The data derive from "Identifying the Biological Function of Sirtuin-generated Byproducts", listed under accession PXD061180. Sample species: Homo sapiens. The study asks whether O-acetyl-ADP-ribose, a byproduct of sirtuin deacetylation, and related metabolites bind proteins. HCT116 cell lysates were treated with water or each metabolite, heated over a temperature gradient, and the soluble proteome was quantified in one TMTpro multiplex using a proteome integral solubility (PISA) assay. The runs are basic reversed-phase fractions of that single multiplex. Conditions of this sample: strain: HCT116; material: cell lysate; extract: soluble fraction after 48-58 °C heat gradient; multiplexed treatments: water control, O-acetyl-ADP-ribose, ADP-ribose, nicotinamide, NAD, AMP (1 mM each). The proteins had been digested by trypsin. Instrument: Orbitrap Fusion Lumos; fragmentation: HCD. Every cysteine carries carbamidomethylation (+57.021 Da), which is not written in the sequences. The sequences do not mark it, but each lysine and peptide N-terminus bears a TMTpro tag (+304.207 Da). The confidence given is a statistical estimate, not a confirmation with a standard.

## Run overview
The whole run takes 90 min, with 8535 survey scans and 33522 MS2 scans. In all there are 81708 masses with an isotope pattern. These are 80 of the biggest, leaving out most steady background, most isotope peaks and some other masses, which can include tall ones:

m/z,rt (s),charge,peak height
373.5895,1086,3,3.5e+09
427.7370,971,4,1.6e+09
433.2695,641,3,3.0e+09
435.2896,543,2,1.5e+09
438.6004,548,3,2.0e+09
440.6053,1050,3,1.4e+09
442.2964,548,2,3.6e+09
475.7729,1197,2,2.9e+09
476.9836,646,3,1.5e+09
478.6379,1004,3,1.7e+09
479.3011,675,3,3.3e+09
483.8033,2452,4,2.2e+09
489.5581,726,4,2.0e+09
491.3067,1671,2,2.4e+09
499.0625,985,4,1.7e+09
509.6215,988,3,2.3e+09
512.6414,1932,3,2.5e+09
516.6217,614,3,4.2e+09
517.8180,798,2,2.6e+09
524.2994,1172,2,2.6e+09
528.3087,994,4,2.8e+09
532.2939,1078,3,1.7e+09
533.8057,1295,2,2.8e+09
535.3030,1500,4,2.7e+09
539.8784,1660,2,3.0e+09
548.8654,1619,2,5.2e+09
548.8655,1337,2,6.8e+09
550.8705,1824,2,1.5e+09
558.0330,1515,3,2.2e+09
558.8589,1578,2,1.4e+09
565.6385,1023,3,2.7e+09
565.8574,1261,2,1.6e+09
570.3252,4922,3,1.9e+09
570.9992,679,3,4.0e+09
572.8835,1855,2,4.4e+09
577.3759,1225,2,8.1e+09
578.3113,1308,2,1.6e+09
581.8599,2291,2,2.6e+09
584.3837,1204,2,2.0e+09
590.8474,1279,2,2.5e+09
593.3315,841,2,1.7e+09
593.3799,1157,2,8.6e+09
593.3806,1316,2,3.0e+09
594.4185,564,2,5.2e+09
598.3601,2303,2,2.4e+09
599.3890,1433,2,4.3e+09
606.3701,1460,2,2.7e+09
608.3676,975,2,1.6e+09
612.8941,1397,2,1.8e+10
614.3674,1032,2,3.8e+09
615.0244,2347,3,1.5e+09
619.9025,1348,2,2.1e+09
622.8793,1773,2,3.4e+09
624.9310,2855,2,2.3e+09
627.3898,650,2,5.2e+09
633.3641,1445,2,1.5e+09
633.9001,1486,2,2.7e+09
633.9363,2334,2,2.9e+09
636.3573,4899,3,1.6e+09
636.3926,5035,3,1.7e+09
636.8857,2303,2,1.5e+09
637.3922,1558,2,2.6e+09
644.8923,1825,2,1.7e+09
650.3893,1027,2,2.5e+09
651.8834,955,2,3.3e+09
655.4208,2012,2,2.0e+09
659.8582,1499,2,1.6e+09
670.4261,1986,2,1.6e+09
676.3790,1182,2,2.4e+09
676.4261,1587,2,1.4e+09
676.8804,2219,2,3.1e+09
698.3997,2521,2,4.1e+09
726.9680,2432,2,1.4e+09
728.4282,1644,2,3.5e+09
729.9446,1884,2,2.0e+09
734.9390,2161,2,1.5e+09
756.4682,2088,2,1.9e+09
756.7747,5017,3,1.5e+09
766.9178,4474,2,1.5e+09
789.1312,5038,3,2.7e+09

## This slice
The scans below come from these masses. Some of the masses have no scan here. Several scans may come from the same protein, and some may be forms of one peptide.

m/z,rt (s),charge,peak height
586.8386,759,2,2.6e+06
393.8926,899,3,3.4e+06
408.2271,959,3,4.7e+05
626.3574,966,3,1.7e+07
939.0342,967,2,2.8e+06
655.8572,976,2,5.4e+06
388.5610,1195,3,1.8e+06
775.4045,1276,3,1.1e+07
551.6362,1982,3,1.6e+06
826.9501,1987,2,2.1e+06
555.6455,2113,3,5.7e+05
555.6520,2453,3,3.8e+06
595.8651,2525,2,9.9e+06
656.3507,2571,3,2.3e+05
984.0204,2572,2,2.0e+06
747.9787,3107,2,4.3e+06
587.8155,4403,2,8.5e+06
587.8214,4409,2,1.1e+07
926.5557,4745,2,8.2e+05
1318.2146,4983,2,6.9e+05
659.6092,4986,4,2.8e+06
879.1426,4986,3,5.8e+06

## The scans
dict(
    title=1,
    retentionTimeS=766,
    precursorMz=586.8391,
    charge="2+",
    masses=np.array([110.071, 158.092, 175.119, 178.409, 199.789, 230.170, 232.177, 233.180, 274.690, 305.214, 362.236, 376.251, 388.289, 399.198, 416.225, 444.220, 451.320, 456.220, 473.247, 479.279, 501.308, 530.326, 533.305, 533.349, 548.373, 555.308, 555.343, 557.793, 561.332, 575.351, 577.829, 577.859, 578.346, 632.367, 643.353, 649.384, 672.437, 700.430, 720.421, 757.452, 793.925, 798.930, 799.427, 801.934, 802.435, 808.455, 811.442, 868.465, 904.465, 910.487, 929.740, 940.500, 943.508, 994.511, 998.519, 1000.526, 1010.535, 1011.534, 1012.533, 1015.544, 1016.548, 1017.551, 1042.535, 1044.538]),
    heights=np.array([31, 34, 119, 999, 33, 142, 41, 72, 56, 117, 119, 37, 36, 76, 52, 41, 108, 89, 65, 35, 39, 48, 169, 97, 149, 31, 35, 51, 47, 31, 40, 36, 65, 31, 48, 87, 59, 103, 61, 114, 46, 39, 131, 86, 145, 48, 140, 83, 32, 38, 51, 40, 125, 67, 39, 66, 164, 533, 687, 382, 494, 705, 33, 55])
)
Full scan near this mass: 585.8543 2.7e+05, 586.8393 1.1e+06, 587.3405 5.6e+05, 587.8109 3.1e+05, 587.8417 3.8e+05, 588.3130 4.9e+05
Fragment matches: 811.44 [y(9)], 175.12 [y(1)], 362.24 [b(1)], 305.21 [whole tag], 757.45 [b(6)], 700.43 [b(5)], 456.22 [y(5)-NH3], 399.20 [y(4)-NH3], 473.25 [y(5)], 672.44 [a(5)], 416.23 [y(4)], 530.33 [b(3)], 643.35 [y(7)], 577.83 [parent-H2O++], 158.09 [y(1)-NH3]
Sequence: GPAGLGPGSR
Posterior probability: 70%
Not ruled out: none of these - 30%

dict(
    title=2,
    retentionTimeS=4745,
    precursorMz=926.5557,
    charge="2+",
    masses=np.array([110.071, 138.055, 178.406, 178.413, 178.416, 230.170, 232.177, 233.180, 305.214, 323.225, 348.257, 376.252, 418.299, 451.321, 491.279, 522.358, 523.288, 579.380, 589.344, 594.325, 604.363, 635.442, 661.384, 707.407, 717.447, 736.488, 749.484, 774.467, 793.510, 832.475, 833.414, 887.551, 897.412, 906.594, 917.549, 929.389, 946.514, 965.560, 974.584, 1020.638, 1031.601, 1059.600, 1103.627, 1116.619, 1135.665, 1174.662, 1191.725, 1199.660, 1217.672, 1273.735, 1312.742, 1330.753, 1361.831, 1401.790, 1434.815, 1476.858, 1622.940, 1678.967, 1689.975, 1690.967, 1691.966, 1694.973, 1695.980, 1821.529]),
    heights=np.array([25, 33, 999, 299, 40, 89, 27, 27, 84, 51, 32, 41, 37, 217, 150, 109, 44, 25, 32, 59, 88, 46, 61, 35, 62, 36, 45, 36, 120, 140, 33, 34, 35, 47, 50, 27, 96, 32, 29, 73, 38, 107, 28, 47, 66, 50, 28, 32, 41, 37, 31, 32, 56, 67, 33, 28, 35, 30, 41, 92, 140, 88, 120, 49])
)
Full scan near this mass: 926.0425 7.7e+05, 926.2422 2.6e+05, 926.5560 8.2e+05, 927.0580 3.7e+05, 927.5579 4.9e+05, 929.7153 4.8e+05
Fragment matches: 451.32 [y(1)], 305.21 [whole tag], 1401.79 [b(11)], 661.38 [b(4)], 917.55 [parent-H2O++], 1174.66 [b(9)], 749.48 [y(4)], 418.30 [b(1)], 1273.74 [b(10)], 774.47 [b(5)], 887.55 [b(6)], 1434.82 [y(11)], 965.56 [y(6)], 974.58 [b(7)], 1191.73 [y(8)], 1103.63 [b(8)], 579.38 [y(2)]
Sequence: LGADLLSEAVQK
Posterior probability: 99%

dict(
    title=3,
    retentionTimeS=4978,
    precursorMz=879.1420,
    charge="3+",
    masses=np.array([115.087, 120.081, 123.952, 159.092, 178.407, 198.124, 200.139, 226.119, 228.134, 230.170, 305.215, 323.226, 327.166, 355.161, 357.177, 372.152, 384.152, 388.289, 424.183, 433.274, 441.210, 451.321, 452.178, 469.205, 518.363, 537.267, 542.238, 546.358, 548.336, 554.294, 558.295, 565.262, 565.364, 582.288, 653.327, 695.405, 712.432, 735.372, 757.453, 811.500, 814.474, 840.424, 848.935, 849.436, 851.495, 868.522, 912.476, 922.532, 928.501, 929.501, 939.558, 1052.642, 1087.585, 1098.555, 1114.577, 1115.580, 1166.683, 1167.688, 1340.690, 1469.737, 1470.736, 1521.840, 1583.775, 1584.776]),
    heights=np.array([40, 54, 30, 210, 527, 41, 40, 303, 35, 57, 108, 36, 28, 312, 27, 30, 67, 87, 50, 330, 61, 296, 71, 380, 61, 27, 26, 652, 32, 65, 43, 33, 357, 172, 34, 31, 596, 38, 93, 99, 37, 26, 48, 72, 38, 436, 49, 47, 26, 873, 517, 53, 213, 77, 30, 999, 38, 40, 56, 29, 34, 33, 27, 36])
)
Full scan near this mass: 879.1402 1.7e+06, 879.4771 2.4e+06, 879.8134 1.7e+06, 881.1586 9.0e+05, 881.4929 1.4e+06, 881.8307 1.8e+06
Fragment matches: 1115.58 [b(7)], 929.50 [b(6)], 546.36 [b(2)], 712.43 [y(3)], 939.56 [y(6)], 868.52 [y(5)], 469.21 [internal PQEN], 565.36 [y(2)], 433.27 [b(1)], 355.16 [internal PQE], 226.12 [internal PQ], 451.32 [y(1)], 1087.59 [a(7)], 159.09 [imm W], 582.29 [internal PQENI], 305.22 [whole tag], 811.50 [y(4)], 757.45 [b(4)], 1098.56 [b(7)-NH3], 384.15 [internal PNGD], 518.36 [a(2)], 1340.69 [b(9)], 120.08 [imm F], 1052.64 [y(7)], 912.48 [b(6)-NH3], 922.53 [y(6)-NH3], 198.12 [internal PQ-CO], 1167.69 [y(8) isotope], 200.14 [internal NI-CO], 1166.68 [y(8)], 851.50 [y(5)-NH3], 814.47 [b(5)], 1584.78 [b(11) isotope], 228.13 [internal NI], 653.33 [internal PQENIA], 1470.74 [b(10) isotope], 548.34 [y(2)-NH3], 695.41 [y(3)-NH3], 372.15 [internal QEN], 1469.74 [b(10)], 357.18 [internal ENI], 1583.78 [b(11)]
Sequence: QLPNGDWPQENIAGVFNK
Posterior probability: 99%

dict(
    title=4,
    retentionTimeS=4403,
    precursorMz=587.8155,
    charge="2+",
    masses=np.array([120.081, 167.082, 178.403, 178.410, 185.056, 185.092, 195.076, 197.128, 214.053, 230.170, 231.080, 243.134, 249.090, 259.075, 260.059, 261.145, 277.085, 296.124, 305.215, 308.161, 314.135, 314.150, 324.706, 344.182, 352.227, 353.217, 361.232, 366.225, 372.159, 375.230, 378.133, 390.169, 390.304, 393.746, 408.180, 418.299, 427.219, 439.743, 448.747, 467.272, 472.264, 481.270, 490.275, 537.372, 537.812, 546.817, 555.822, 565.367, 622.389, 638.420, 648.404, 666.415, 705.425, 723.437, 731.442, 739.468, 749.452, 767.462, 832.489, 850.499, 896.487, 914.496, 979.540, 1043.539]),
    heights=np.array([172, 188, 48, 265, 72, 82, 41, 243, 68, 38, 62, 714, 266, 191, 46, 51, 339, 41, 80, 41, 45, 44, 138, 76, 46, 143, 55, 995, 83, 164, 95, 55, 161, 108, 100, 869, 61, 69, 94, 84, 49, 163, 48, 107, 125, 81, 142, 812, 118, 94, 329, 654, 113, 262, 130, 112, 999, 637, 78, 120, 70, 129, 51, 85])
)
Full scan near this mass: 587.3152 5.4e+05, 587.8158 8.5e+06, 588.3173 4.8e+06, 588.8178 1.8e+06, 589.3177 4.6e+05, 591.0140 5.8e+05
Fragment matches: 749.45 [b(4)-H2O], 418.30 [b(1)], 565.37 [b(2)], 243.13 [y(2)-H2O], 666.42 [b(3)], 767.46 [b(4)], 277.09 [internal M(ox)E], 648.40 [b(3)-H2O], 249.09 [internal TM(ox)], 259.08 [internal M(ox)E-H2O], 120.08 [imm F], 390.30 [a(1)], 555.82 [parent-CH4SO++], 914.50 [b(5)], 850.50 [b(5)-CH4SO], 739.47 [a(4)], 537.37 [a(2)], 408.18 [y(3)], 378.13 [internal TM(ox)E], 638.42 [a(3)], 1043.54 [b(6)], 305.22 [whole tag], 344.18 [y(3)-CH4SO], 896.49 [b(5)-H2O], 231.08 [internal TM(ox)-H2O], 390.17 [y(3)-H2O], 979.54 [b(6)-CH4SO], 261.15 [y(2)]
Sequence: LFTTM(ox)EL
Posterior probability: 90%

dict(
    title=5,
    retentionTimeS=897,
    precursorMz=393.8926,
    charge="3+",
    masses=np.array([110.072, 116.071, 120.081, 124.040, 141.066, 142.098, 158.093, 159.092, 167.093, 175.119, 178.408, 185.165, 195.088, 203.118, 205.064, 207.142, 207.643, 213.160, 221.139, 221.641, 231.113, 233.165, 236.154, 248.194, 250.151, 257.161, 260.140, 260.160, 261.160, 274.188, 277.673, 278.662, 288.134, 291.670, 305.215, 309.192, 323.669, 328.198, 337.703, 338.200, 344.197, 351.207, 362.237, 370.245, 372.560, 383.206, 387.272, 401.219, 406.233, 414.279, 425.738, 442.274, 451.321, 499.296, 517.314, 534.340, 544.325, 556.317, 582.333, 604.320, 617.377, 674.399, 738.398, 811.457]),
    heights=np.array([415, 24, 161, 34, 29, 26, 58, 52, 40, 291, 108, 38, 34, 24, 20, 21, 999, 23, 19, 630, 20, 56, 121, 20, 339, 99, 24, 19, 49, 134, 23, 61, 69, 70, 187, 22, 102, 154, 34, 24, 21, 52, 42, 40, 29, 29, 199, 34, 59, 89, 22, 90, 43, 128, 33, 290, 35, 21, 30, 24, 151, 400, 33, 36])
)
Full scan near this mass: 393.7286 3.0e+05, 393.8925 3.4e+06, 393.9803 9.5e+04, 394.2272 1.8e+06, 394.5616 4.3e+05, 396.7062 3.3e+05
Fragment matches: 221.64 [b(1)++], 110.07 [imm H], 674.40 [y(6)-CH4SO], 250.15 [b(2)++], 175.12 [y(1)], 534.34 [y(4)], 387.27 [y(3)], 305.22 [whole tag], 120.08 [imm F], 617.38 [y(5)-CH4SO], 274.19 [y(2)], 499.30 [b(2)], 323.67 [b(3)++], 257.16 [y(2)-NH3], 442.27 [b(1)], 414.28 [a(1)], 158.09 [y(1)-NH3], 233.17 [internal FL-CO], 261.16 [internal FL], 370.25 [y(3)-NH3], 185.17 [internal LV-CO], 517.31 [y(4)-NH3], 738.40 [y(6)], 582.33 [b(3)-CH4SO], 372.56 [parent-CH4SO+++], 213.16 [internal LV], 205.06 [internal GM(ox)]
Sequence: HGM(ox)FLVR
Posterior probability: 99%

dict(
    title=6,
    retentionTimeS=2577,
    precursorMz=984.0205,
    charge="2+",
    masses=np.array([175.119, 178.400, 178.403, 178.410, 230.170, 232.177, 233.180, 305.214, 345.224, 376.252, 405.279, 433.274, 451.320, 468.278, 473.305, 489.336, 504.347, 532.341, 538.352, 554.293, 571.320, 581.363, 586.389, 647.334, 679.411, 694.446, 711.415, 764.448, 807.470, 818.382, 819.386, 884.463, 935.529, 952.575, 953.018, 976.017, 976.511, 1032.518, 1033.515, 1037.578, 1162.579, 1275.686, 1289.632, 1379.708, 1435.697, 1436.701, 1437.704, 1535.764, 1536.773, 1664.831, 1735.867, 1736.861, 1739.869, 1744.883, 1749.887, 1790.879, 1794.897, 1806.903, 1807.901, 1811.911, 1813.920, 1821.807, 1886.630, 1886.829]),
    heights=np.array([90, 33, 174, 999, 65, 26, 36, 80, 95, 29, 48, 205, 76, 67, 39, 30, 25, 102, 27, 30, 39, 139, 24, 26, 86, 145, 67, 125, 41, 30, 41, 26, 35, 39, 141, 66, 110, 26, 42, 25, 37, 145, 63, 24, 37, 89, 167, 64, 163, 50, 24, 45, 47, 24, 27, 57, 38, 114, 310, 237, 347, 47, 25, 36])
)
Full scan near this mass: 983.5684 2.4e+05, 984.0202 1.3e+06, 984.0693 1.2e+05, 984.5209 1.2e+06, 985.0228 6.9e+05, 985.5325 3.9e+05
Fragment matches: 433.27 [b(1)], 532.34 [b(2)], 345.22 [y(3)], 175.12 [y(1)], 679.41 [b(3)], 305.21 [whole tag], 405.28 [a(1)], 807.47 [b(4)], 571.32 [y(5)], 1435.70 [y(12)], 935.53 [b(5)], 818.38 [y(7)], 554.29 [y(5)-NH3], 1032.52 [y(9)], 504.35 [a(2)]
Sequence: QVFQQTISCPEGLR
Posterior probability: 99%

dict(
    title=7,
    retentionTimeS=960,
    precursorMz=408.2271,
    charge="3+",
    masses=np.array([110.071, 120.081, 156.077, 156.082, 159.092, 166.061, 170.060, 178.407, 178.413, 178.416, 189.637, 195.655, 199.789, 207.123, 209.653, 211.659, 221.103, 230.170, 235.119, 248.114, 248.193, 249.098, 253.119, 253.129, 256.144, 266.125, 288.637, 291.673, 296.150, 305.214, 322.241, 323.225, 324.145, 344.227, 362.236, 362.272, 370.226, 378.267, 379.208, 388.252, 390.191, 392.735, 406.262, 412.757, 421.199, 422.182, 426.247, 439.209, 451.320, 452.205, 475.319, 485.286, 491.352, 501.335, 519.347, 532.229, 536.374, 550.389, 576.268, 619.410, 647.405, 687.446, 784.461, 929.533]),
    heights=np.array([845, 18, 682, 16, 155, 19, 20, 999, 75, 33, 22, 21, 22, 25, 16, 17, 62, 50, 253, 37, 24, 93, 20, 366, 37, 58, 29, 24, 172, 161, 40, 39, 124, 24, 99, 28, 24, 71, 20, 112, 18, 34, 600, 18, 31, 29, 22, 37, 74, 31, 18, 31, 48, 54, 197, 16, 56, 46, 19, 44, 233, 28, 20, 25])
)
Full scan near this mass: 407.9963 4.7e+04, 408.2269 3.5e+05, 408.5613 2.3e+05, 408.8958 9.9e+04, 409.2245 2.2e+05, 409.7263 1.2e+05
Fragment matches: 110.07 [imm H], 156.08 [y(1)], 406.26 [b(1)], 253.13 [y(2)], 235.12 [y(2)-H2O], 647.41 [b(3)], 519.35 [b(2)], 296.15 [internal HW-CO], 305.21 [whole tag], 159.09 [imm W], 324.15 [internal HW], 378.27 [a(1)], 266.13 [internal QH], 501.34 [b(2)-H2O], 491.35 [a(2)], 619.41 [a(3)], 439.21 [y(3)], 392.74 [b(4)++], 421.20 [y(3)-H2O], 452.21 [internal QHW], 288.64 [y(4)++], 784.46 [b(4)], 379.21 [internal LQH], 576.27 [y(4)]
Sequence: TLQHWPH
Posterior probability: 99%

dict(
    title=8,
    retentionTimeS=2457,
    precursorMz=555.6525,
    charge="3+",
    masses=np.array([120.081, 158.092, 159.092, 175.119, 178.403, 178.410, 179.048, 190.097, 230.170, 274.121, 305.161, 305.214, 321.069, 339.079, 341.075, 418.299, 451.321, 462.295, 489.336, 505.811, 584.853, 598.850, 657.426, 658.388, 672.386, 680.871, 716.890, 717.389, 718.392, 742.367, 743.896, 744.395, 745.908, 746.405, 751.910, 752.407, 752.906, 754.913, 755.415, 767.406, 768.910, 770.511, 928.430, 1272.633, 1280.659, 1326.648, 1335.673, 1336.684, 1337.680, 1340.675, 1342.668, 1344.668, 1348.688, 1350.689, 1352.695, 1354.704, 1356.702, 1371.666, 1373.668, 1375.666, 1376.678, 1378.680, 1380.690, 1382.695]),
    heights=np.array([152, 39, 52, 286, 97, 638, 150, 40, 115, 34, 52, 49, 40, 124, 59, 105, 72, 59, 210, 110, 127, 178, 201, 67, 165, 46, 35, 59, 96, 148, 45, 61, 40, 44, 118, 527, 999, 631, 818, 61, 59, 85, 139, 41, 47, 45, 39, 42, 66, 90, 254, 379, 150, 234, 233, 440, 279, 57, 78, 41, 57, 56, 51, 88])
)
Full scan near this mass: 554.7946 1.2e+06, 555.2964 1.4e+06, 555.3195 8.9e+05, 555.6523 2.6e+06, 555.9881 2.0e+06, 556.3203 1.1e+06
Fragment matches: 175.12 [y(1)], 598.85 [b(5)++], 672.39 [b(6)++], 120.08 [imm F], 742.37 [y(5)], 928.43 [y(7)], 505.81 [b(4)++], 462.30 [b(3)++], 159.09 [imm W], 305.16 [y(2)-NH3], 305.21 [whole tag], 158.09 [y(1)-NH3]
Sequence: KGESWFFR
Posterior probability: 90%

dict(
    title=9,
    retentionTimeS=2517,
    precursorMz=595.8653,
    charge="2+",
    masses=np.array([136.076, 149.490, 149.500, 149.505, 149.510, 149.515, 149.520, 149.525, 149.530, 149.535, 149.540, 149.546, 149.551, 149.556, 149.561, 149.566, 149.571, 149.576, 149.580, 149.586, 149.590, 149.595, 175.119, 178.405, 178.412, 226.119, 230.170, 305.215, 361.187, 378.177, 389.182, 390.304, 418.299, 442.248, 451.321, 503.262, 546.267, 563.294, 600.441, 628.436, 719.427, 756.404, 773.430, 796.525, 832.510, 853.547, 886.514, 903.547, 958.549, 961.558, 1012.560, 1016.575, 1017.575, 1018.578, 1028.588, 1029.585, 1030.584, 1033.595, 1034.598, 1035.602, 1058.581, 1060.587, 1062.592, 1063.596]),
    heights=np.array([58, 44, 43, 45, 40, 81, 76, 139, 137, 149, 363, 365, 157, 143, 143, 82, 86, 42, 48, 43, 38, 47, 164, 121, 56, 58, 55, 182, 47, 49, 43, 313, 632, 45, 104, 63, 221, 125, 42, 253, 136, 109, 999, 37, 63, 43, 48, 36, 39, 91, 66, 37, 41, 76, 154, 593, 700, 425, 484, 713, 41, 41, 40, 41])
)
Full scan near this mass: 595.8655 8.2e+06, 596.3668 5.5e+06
Fragment matches: 773.43 [y(7)], 418.30 [b(1)], 390.30 [a(1)], 628.44 [b(3)], 546.27 [y(5)-NH3], 305.22 [whole tag], 175.12 [y(1)], 563.29 [y(5)], 756.40 [y(7)-NH3], 136.08 [imm Y], 226.12 [internal PAG], 378.18 [y(3)-NH3], 853.55 [b(6)], 389.18 [internal PAGY], 600.44 [a(3)], 796.53 [b(5)]
Sequence: IPLPAGYR
Posterior probability: 95%

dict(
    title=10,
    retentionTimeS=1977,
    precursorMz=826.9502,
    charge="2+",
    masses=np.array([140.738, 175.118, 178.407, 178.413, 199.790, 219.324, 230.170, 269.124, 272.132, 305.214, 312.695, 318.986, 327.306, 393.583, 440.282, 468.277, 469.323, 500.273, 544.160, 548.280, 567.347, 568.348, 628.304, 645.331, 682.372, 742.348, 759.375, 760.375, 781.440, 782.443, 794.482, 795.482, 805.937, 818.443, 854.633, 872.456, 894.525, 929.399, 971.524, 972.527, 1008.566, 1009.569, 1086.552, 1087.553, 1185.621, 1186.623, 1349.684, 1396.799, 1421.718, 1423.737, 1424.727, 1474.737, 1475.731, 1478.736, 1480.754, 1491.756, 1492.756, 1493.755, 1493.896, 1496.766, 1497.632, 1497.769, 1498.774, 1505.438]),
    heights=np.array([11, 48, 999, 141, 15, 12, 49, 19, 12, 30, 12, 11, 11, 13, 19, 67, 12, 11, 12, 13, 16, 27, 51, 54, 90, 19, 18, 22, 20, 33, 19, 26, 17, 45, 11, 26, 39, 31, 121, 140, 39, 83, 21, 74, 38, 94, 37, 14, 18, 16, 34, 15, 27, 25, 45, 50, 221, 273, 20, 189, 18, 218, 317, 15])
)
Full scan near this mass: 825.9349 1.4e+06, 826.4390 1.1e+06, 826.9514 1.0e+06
Fragment matches: 972.53 [y(9) isotope], 971.52 [y(9)], 682.37 [b(3)], 468.28 [b(1)], 645.33 [y(6)], 628.30 [y(6)-NH3], 175.12 [y(1)], 818.44 [parent-NH3++], 894.53 [b(5)], 1008.57 [b(6)], 1185.62 [y(11)], 305.21 [whole tag], 872.46 [y(8)], 1086.55 [y(10)], 781.44 [b(4)], 440.28 [a(1)], 742.35 [y(7)-NH3], 759.38 [y(7)], 567.35 [b(2)], 548.28 [y(5)]
Sequence: YVDVLNPSGTQR
Posterior probability: 99%

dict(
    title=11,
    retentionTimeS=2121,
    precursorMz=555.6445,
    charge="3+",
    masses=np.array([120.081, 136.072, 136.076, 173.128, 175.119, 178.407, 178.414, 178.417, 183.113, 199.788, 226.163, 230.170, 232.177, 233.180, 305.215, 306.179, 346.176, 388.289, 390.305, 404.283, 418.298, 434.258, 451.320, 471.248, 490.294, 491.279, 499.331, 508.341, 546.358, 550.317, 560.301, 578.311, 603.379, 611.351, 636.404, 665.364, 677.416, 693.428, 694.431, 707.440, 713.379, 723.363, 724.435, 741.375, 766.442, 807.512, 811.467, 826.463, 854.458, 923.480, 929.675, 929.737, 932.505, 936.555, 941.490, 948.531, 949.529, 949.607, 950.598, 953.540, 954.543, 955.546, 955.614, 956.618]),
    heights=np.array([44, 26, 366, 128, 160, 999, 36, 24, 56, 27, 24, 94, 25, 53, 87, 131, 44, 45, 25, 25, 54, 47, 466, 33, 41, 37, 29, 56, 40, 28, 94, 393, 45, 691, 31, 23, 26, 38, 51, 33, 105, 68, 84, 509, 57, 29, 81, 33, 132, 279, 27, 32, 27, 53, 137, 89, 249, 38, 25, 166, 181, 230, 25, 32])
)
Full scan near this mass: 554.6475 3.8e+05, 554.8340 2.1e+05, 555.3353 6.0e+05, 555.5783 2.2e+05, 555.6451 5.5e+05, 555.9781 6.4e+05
Fragment matches: 611.35 [y(2)], 741.38 [b(4)], 451.32 [y(1)], 578.31 [b(3)], 136.08 [imm Y], 923.48 [b(6)-H2O], 941.49 [b(6)], 854.46 [b(5)], 306.18 [y(2)++], 713.38 [a(4)], 560.30 [b(3)-H2O], 305.22 [whole tag], 724.44 [y(3)], 811.47 [y(4)], 723.36 [b(4)-H2O], 434.26 [b(1)], 491.28 [b(2)], 826.46 [a(5)], 550.32 [a(3)], 226.16 [y(1)++]
Sequence: EGSYLSICK
Posterior probability: 99%

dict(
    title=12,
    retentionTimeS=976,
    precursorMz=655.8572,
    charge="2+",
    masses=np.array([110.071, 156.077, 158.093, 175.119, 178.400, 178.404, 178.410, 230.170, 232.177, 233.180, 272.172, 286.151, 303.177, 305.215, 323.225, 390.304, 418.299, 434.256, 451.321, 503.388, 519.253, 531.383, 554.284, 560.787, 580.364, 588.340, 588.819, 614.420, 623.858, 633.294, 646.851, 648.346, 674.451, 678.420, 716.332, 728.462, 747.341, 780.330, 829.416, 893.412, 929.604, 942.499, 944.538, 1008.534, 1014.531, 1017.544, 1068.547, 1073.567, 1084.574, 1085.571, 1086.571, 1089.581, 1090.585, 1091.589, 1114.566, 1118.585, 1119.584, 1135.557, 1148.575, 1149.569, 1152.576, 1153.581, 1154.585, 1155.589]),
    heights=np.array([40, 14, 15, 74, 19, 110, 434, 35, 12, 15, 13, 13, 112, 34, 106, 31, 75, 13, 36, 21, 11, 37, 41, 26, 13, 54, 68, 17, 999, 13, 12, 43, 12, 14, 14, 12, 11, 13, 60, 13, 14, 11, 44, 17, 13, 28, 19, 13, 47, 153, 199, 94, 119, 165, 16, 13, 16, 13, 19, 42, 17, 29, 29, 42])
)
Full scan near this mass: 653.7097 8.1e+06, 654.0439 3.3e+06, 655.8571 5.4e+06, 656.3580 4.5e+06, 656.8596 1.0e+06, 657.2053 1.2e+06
Fragment matches: 623.86 [parent-CH4SO++], 303.18 [y(2)], 418.30 [b(1)], 175.12 [y(1)], 829.42 [y(7)-CH4SO], 944.54 [b(6)-CH4SO], 531.38 [b(2)], 305.22 [whole tag], 390.30 [a(1)], 503.39 [a(2)], 614.42 [b(3)-CH4SO], 1008.53 [b(6)], 1119.58 [b(7)-H2O isotope], 158.09 [y(1)-NH3], 716.33 [y(6)-CH4SO], 678.42 [b(3)], 893.41 [y(7)], 780.33 [y(6)], 286.15 [y(2)-NH3], 1118.59 [b(7)-H2O], 633.29 [y(5)], 728.46 [b(4)-CH4SO], 646.85 [parent-H2O++], 519.25 [y(4)]
Sequence: LLM(ox)NSEQR
Posterior probability: 90%

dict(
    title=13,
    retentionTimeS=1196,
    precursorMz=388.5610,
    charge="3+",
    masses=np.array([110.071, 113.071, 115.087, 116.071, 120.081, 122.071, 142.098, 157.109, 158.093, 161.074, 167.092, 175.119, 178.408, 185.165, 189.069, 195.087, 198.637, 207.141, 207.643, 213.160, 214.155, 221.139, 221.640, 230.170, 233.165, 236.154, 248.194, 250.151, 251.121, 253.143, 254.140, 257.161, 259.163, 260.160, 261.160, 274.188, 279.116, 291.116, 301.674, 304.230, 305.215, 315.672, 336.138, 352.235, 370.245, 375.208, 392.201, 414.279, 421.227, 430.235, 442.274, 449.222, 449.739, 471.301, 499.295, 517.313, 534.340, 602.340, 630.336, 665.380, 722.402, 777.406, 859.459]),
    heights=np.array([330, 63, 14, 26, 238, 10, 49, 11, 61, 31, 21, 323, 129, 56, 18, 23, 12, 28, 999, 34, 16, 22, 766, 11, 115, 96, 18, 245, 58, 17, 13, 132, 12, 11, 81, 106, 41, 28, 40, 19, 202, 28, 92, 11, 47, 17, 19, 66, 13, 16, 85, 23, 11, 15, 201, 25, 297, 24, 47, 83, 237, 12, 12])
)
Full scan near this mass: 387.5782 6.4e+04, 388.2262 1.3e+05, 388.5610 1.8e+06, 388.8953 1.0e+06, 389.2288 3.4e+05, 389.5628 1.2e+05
Against scan 5, this peptide measures about 15.99 Da lighter. Shared peaks include scan 5's b(1), b(1)++, b(2), b(2)++, y(1), y(2) and y(4). Shifted by that mass, divided by the ion's charge: that scan's b(3)++ to 315.67, y(6) to 722.40.
Fragment matches: 221.64 [b(1)++], 110.07 [imm H], 175.12 [y(1)], 534.34 [y(4)], 250.15 [b(2)++], 120.08 [imm F], 722.40 [y(6)], 305.22 [whole tag], 499.30 [b(2)], 257.16 [y(2)-NH3], 233.17 [internal FL-CO], 274.19 [y(2)], 336.14 [internal GMF], 442.27 [b(1)], 665.38 [y(5)], 261.16 [internal FL], 414.28 [a(1)], 158.09 [y(1)-NH3], 251.12 [internal MF-CO], 185.17 [internal LV-CO], 370.25 [y(3)-NH3], 630.34 [b(3)], 279.12 [internal MF], 213.16 [internal LV], 161.07 [internal GM-CO], 315.67 [b(3)++], 517.31 [y(4)-NH3], 602.34 [a(3)], 449.22 [internal GMFL], 392.20 [internal MFL], 189.07 [internal GM], 471.30 [a(2)], 777.41 [b(4)], 259.16 [y(4)-NH3++], 157.11 [y(1)-H2O]
Sequence: HGMFLVR
Posterior probability: 99%

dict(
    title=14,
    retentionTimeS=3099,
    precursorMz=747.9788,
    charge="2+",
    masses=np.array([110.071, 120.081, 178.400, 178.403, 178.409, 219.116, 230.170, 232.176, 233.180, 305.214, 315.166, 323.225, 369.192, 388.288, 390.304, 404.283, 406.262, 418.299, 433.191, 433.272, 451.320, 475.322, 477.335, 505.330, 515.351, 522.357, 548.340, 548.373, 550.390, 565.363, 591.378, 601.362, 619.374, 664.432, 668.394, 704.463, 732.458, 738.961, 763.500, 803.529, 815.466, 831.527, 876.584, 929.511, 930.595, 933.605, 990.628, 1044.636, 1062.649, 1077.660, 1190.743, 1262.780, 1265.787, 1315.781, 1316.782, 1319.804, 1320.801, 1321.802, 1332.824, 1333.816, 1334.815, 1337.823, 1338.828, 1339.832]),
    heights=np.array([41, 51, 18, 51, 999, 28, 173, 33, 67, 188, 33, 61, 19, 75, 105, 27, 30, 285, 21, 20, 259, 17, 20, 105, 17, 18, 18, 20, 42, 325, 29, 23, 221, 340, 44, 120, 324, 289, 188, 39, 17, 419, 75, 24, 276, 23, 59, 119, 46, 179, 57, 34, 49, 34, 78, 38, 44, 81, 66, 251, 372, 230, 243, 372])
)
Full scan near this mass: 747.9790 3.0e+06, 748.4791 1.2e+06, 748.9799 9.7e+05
Fragment matches: 831.53 [b(5)], 664.43 [y(3)], 565.36 [y(2)], 732.46 [b(4)], 418.30 [b(1)], 930.60 [b(6)], 451.32 [y(1)], 619.37 [b(3)], 305.21 [whole tag], 763.50 [y(4)], 1077.66 [y(7)], 704.46 [a(4)], 1044.64 [b(7)], 505.33 [b(2)], 390.30 [a(1)], 876.58 [y(5)], 990.63 [y(6)], 803.53 [a(5)], 315.17 [internal SNL], 591.38 [a(3)], 601.36 [b(3)-H2O], 477.34 [a(2)], 548.34 [y(2)-NH3]
Sequence: LSNLVVNK
Posterior probability: 99%

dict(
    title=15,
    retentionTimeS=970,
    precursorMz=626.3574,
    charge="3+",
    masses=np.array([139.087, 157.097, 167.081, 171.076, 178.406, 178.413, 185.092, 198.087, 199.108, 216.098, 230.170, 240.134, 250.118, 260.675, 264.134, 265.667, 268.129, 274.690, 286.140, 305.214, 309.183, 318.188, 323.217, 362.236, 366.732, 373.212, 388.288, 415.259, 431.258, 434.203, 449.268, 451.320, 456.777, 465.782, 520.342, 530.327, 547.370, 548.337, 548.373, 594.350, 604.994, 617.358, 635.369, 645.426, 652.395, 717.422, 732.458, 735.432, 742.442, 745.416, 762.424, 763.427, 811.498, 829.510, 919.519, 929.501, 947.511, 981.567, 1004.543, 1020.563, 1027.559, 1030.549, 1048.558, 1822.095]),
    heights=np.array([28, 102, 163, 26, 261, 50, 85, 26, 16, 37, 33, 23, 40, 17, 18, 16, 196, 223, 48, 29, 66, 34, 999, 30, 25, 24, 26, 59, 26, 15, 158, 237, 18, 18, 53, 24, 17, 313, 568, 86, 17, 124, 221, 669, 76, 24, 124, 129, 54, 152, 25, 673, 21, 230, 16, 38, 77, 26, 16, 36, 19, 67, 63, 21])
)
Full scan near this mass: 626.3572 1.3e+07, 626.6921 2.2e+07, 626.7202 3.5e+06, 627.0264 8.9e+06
Fragment matches: 323.22 [y(3)++], 763.43 [b(5)], 645.43 [y(3)], 548.37 [y(2)], 548.34 [b(3)], 451.32 [y(1)], 829.51 [y(5)], 274.69 [y(2)++], 635.37 [b(4)], 268.13 [internal PST-H2O], 167.08 [internal PS-H2O], 449.27 [b(2)], 745.42 [b(5)-H2O], 735.43 [a(5)], 617.36 [b(4)-H2O], 732.46 [y(4)], 157.10 [internal PS-CO], 185.09 [internal PS], 947.51 [b(7)], 1030.55 [b(8)-H2O], 1048.56 [b(8)], 415.26 [y(5)++], 520.34 [a(3)], 286.14 [internal PST], 929.50 [b(7)-H2O], 216.10 [internal SQ], 1020.56 [a(8)], 362.24 [b(1)], 305.21 [whole tag], 431.26 [b(2)-H2O], 198.09 [internal SQ-H2O], 366.73 [y(4)++], 530.33 [b(3)-H2O], 811.50 [y(5)-H2O], 456.78 [y(6)-H2O++], 465.78 [y(6)++], 919.52 [a(7)], 199.11 [internal TP]
Sequence: GSVSQPSTPSPPK
Posterior probability: 99%

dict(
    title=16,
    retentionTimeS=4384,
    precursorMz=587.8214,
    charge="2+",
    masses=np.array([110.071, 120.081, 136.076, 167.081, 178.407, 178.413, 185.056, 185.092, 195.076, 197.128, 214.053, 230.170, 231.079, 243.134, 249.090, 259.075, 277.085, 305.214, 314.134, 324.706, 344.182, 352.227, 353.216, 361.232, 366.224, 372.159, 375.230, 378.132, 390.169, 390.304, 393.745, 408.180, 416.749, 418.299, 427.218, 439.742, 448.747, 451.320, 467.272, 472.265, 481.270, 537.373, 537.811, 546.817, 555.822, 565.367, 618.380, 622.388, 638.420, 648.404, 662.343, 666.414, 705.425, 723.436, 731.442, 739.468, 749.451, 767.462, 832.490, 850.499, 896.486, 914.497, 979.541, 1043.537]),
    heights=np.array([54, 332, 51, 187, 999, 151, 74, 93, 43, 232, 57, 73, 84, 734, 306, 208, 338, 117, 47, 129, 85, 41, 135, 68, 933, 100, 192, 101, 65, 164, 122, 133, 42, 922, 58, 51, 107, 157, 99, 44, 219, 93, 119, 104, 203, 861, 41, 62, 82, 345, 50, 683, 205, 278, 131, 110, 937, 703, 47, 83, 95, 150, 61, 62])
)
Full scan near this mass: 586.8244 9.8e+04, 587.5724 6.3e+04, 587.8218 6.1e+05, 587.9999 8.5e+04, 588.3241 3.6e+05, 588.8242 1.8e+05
Same precursor as scan 4 and at about the same time. Shared peaks include that scan's b(1), b(2), b(3), b(4), b(5), b(6) and y(3).
Fragment matches: 749.45 [b(4)-H2O], 418.30 [b(1)], 565.37 [b(2)], 243.13 [y(2)-H2O], 767.46 [b(4)], 666.41 [b(3)], 648.40 [b(3)-H2O], 277.09 [internal M(ox)E], 120.08 [imm F], 249.09 [internal TM(ox)], 259.08 [internal M(ox)E-H2O], 555.82 [parent-CH4SO++], 390.30 [a(1)], 914.50 [b(5)], 408.18 [y(3)], 305.21 [whole tag], 739.47 [a(4)], 378.13 [internal TM(ox)E], 896.49 [b(5)-H2O], 537.37 [a(2)], 344.18 [y(3)-CH4SO], 231.08 [internal TM(ox)-H2O], 850.50 [b(5)-CH4SO], 638.42 [a(3)], 390.17 [y(3)-H2O], 1043.54 [b(6)], 979.54 [b(6)-CH4SO]
Sequence: LFTTM(ox)EL
Posterior probability: 99%

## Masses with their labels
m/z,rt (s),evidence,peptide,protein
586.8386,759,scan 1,GPAGLGPGSR (uncertain),"DENND6A, if the peptide is right"
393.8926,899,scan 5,HGM(ox)FLVR,CRKL
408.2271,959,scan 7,TLQHWPH,DENND6A (or a close relative)
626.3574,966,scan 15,GSVSQPSTPSPPK,SEC16A
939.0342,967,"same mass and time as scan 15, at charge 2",GSVSQPSTPSPPK,SEC16A
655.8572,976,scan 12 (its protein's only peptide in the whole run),LLM(ox)NSEQR,CAMLG (rests on one peptide)
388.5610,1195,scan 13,HGMFLVR,CRKL
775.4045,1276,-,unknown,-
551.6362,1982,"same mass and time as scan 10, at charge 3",YVDVLNPSGTQR,SEC16A
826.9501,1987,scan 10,YVDVLNPSGTQR,SEC16A
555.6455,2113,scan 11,EGSYLSICK,PSMD12
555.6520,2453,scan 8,KGESWFFR,SEC16A
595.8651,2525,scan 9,IPLPAGYR,LSS
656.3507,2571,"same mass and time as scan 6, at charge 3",QVFQQTISCPEGLR,IRF3
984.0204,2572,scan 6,QVFQQTISCPEGLR,IRF3
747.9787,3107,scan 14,LSNLVVNK,PSMD12
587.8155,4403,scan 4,LFTTM(ox)EL,PSMD12
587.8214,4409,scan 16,LFTTM(ox)EL,PSMD12
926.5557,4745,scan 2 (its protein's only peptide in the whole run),LGADLLSEAVQK,DDX59 (rests on one peptide)
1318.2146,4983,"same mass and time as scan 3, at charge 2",QLPNGDWPQENIAGVFNK,LSS
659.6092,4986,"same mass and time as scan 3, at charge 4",QLPNGDWPQENIAGVFNK,LSS
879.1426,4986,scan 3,QLPNGDWPQENIAGVFNK,LSS

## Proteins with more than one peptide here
- Scans 3 and 9: 2 peptides of Lanosterol synthase (LSS, P48449). These scans cover residues 117-124 and 681-698 of its 732 residues.
- Scans 4, 11, 14 and 16: 3 peptides of 26S proteasome non-ATPase regulatory subunit 12 (PSMD12, O00232). These scans cover residues 237-245, 308-314 and 393-400 of its 456 residues.
- Scans 8, 10 and 15: 3 peptides of Protein transport protein Sec16A (SEC16A, O15027). These scans cover residues 586-598, 2104-2111 and 2193-2204 of its 2357 residues.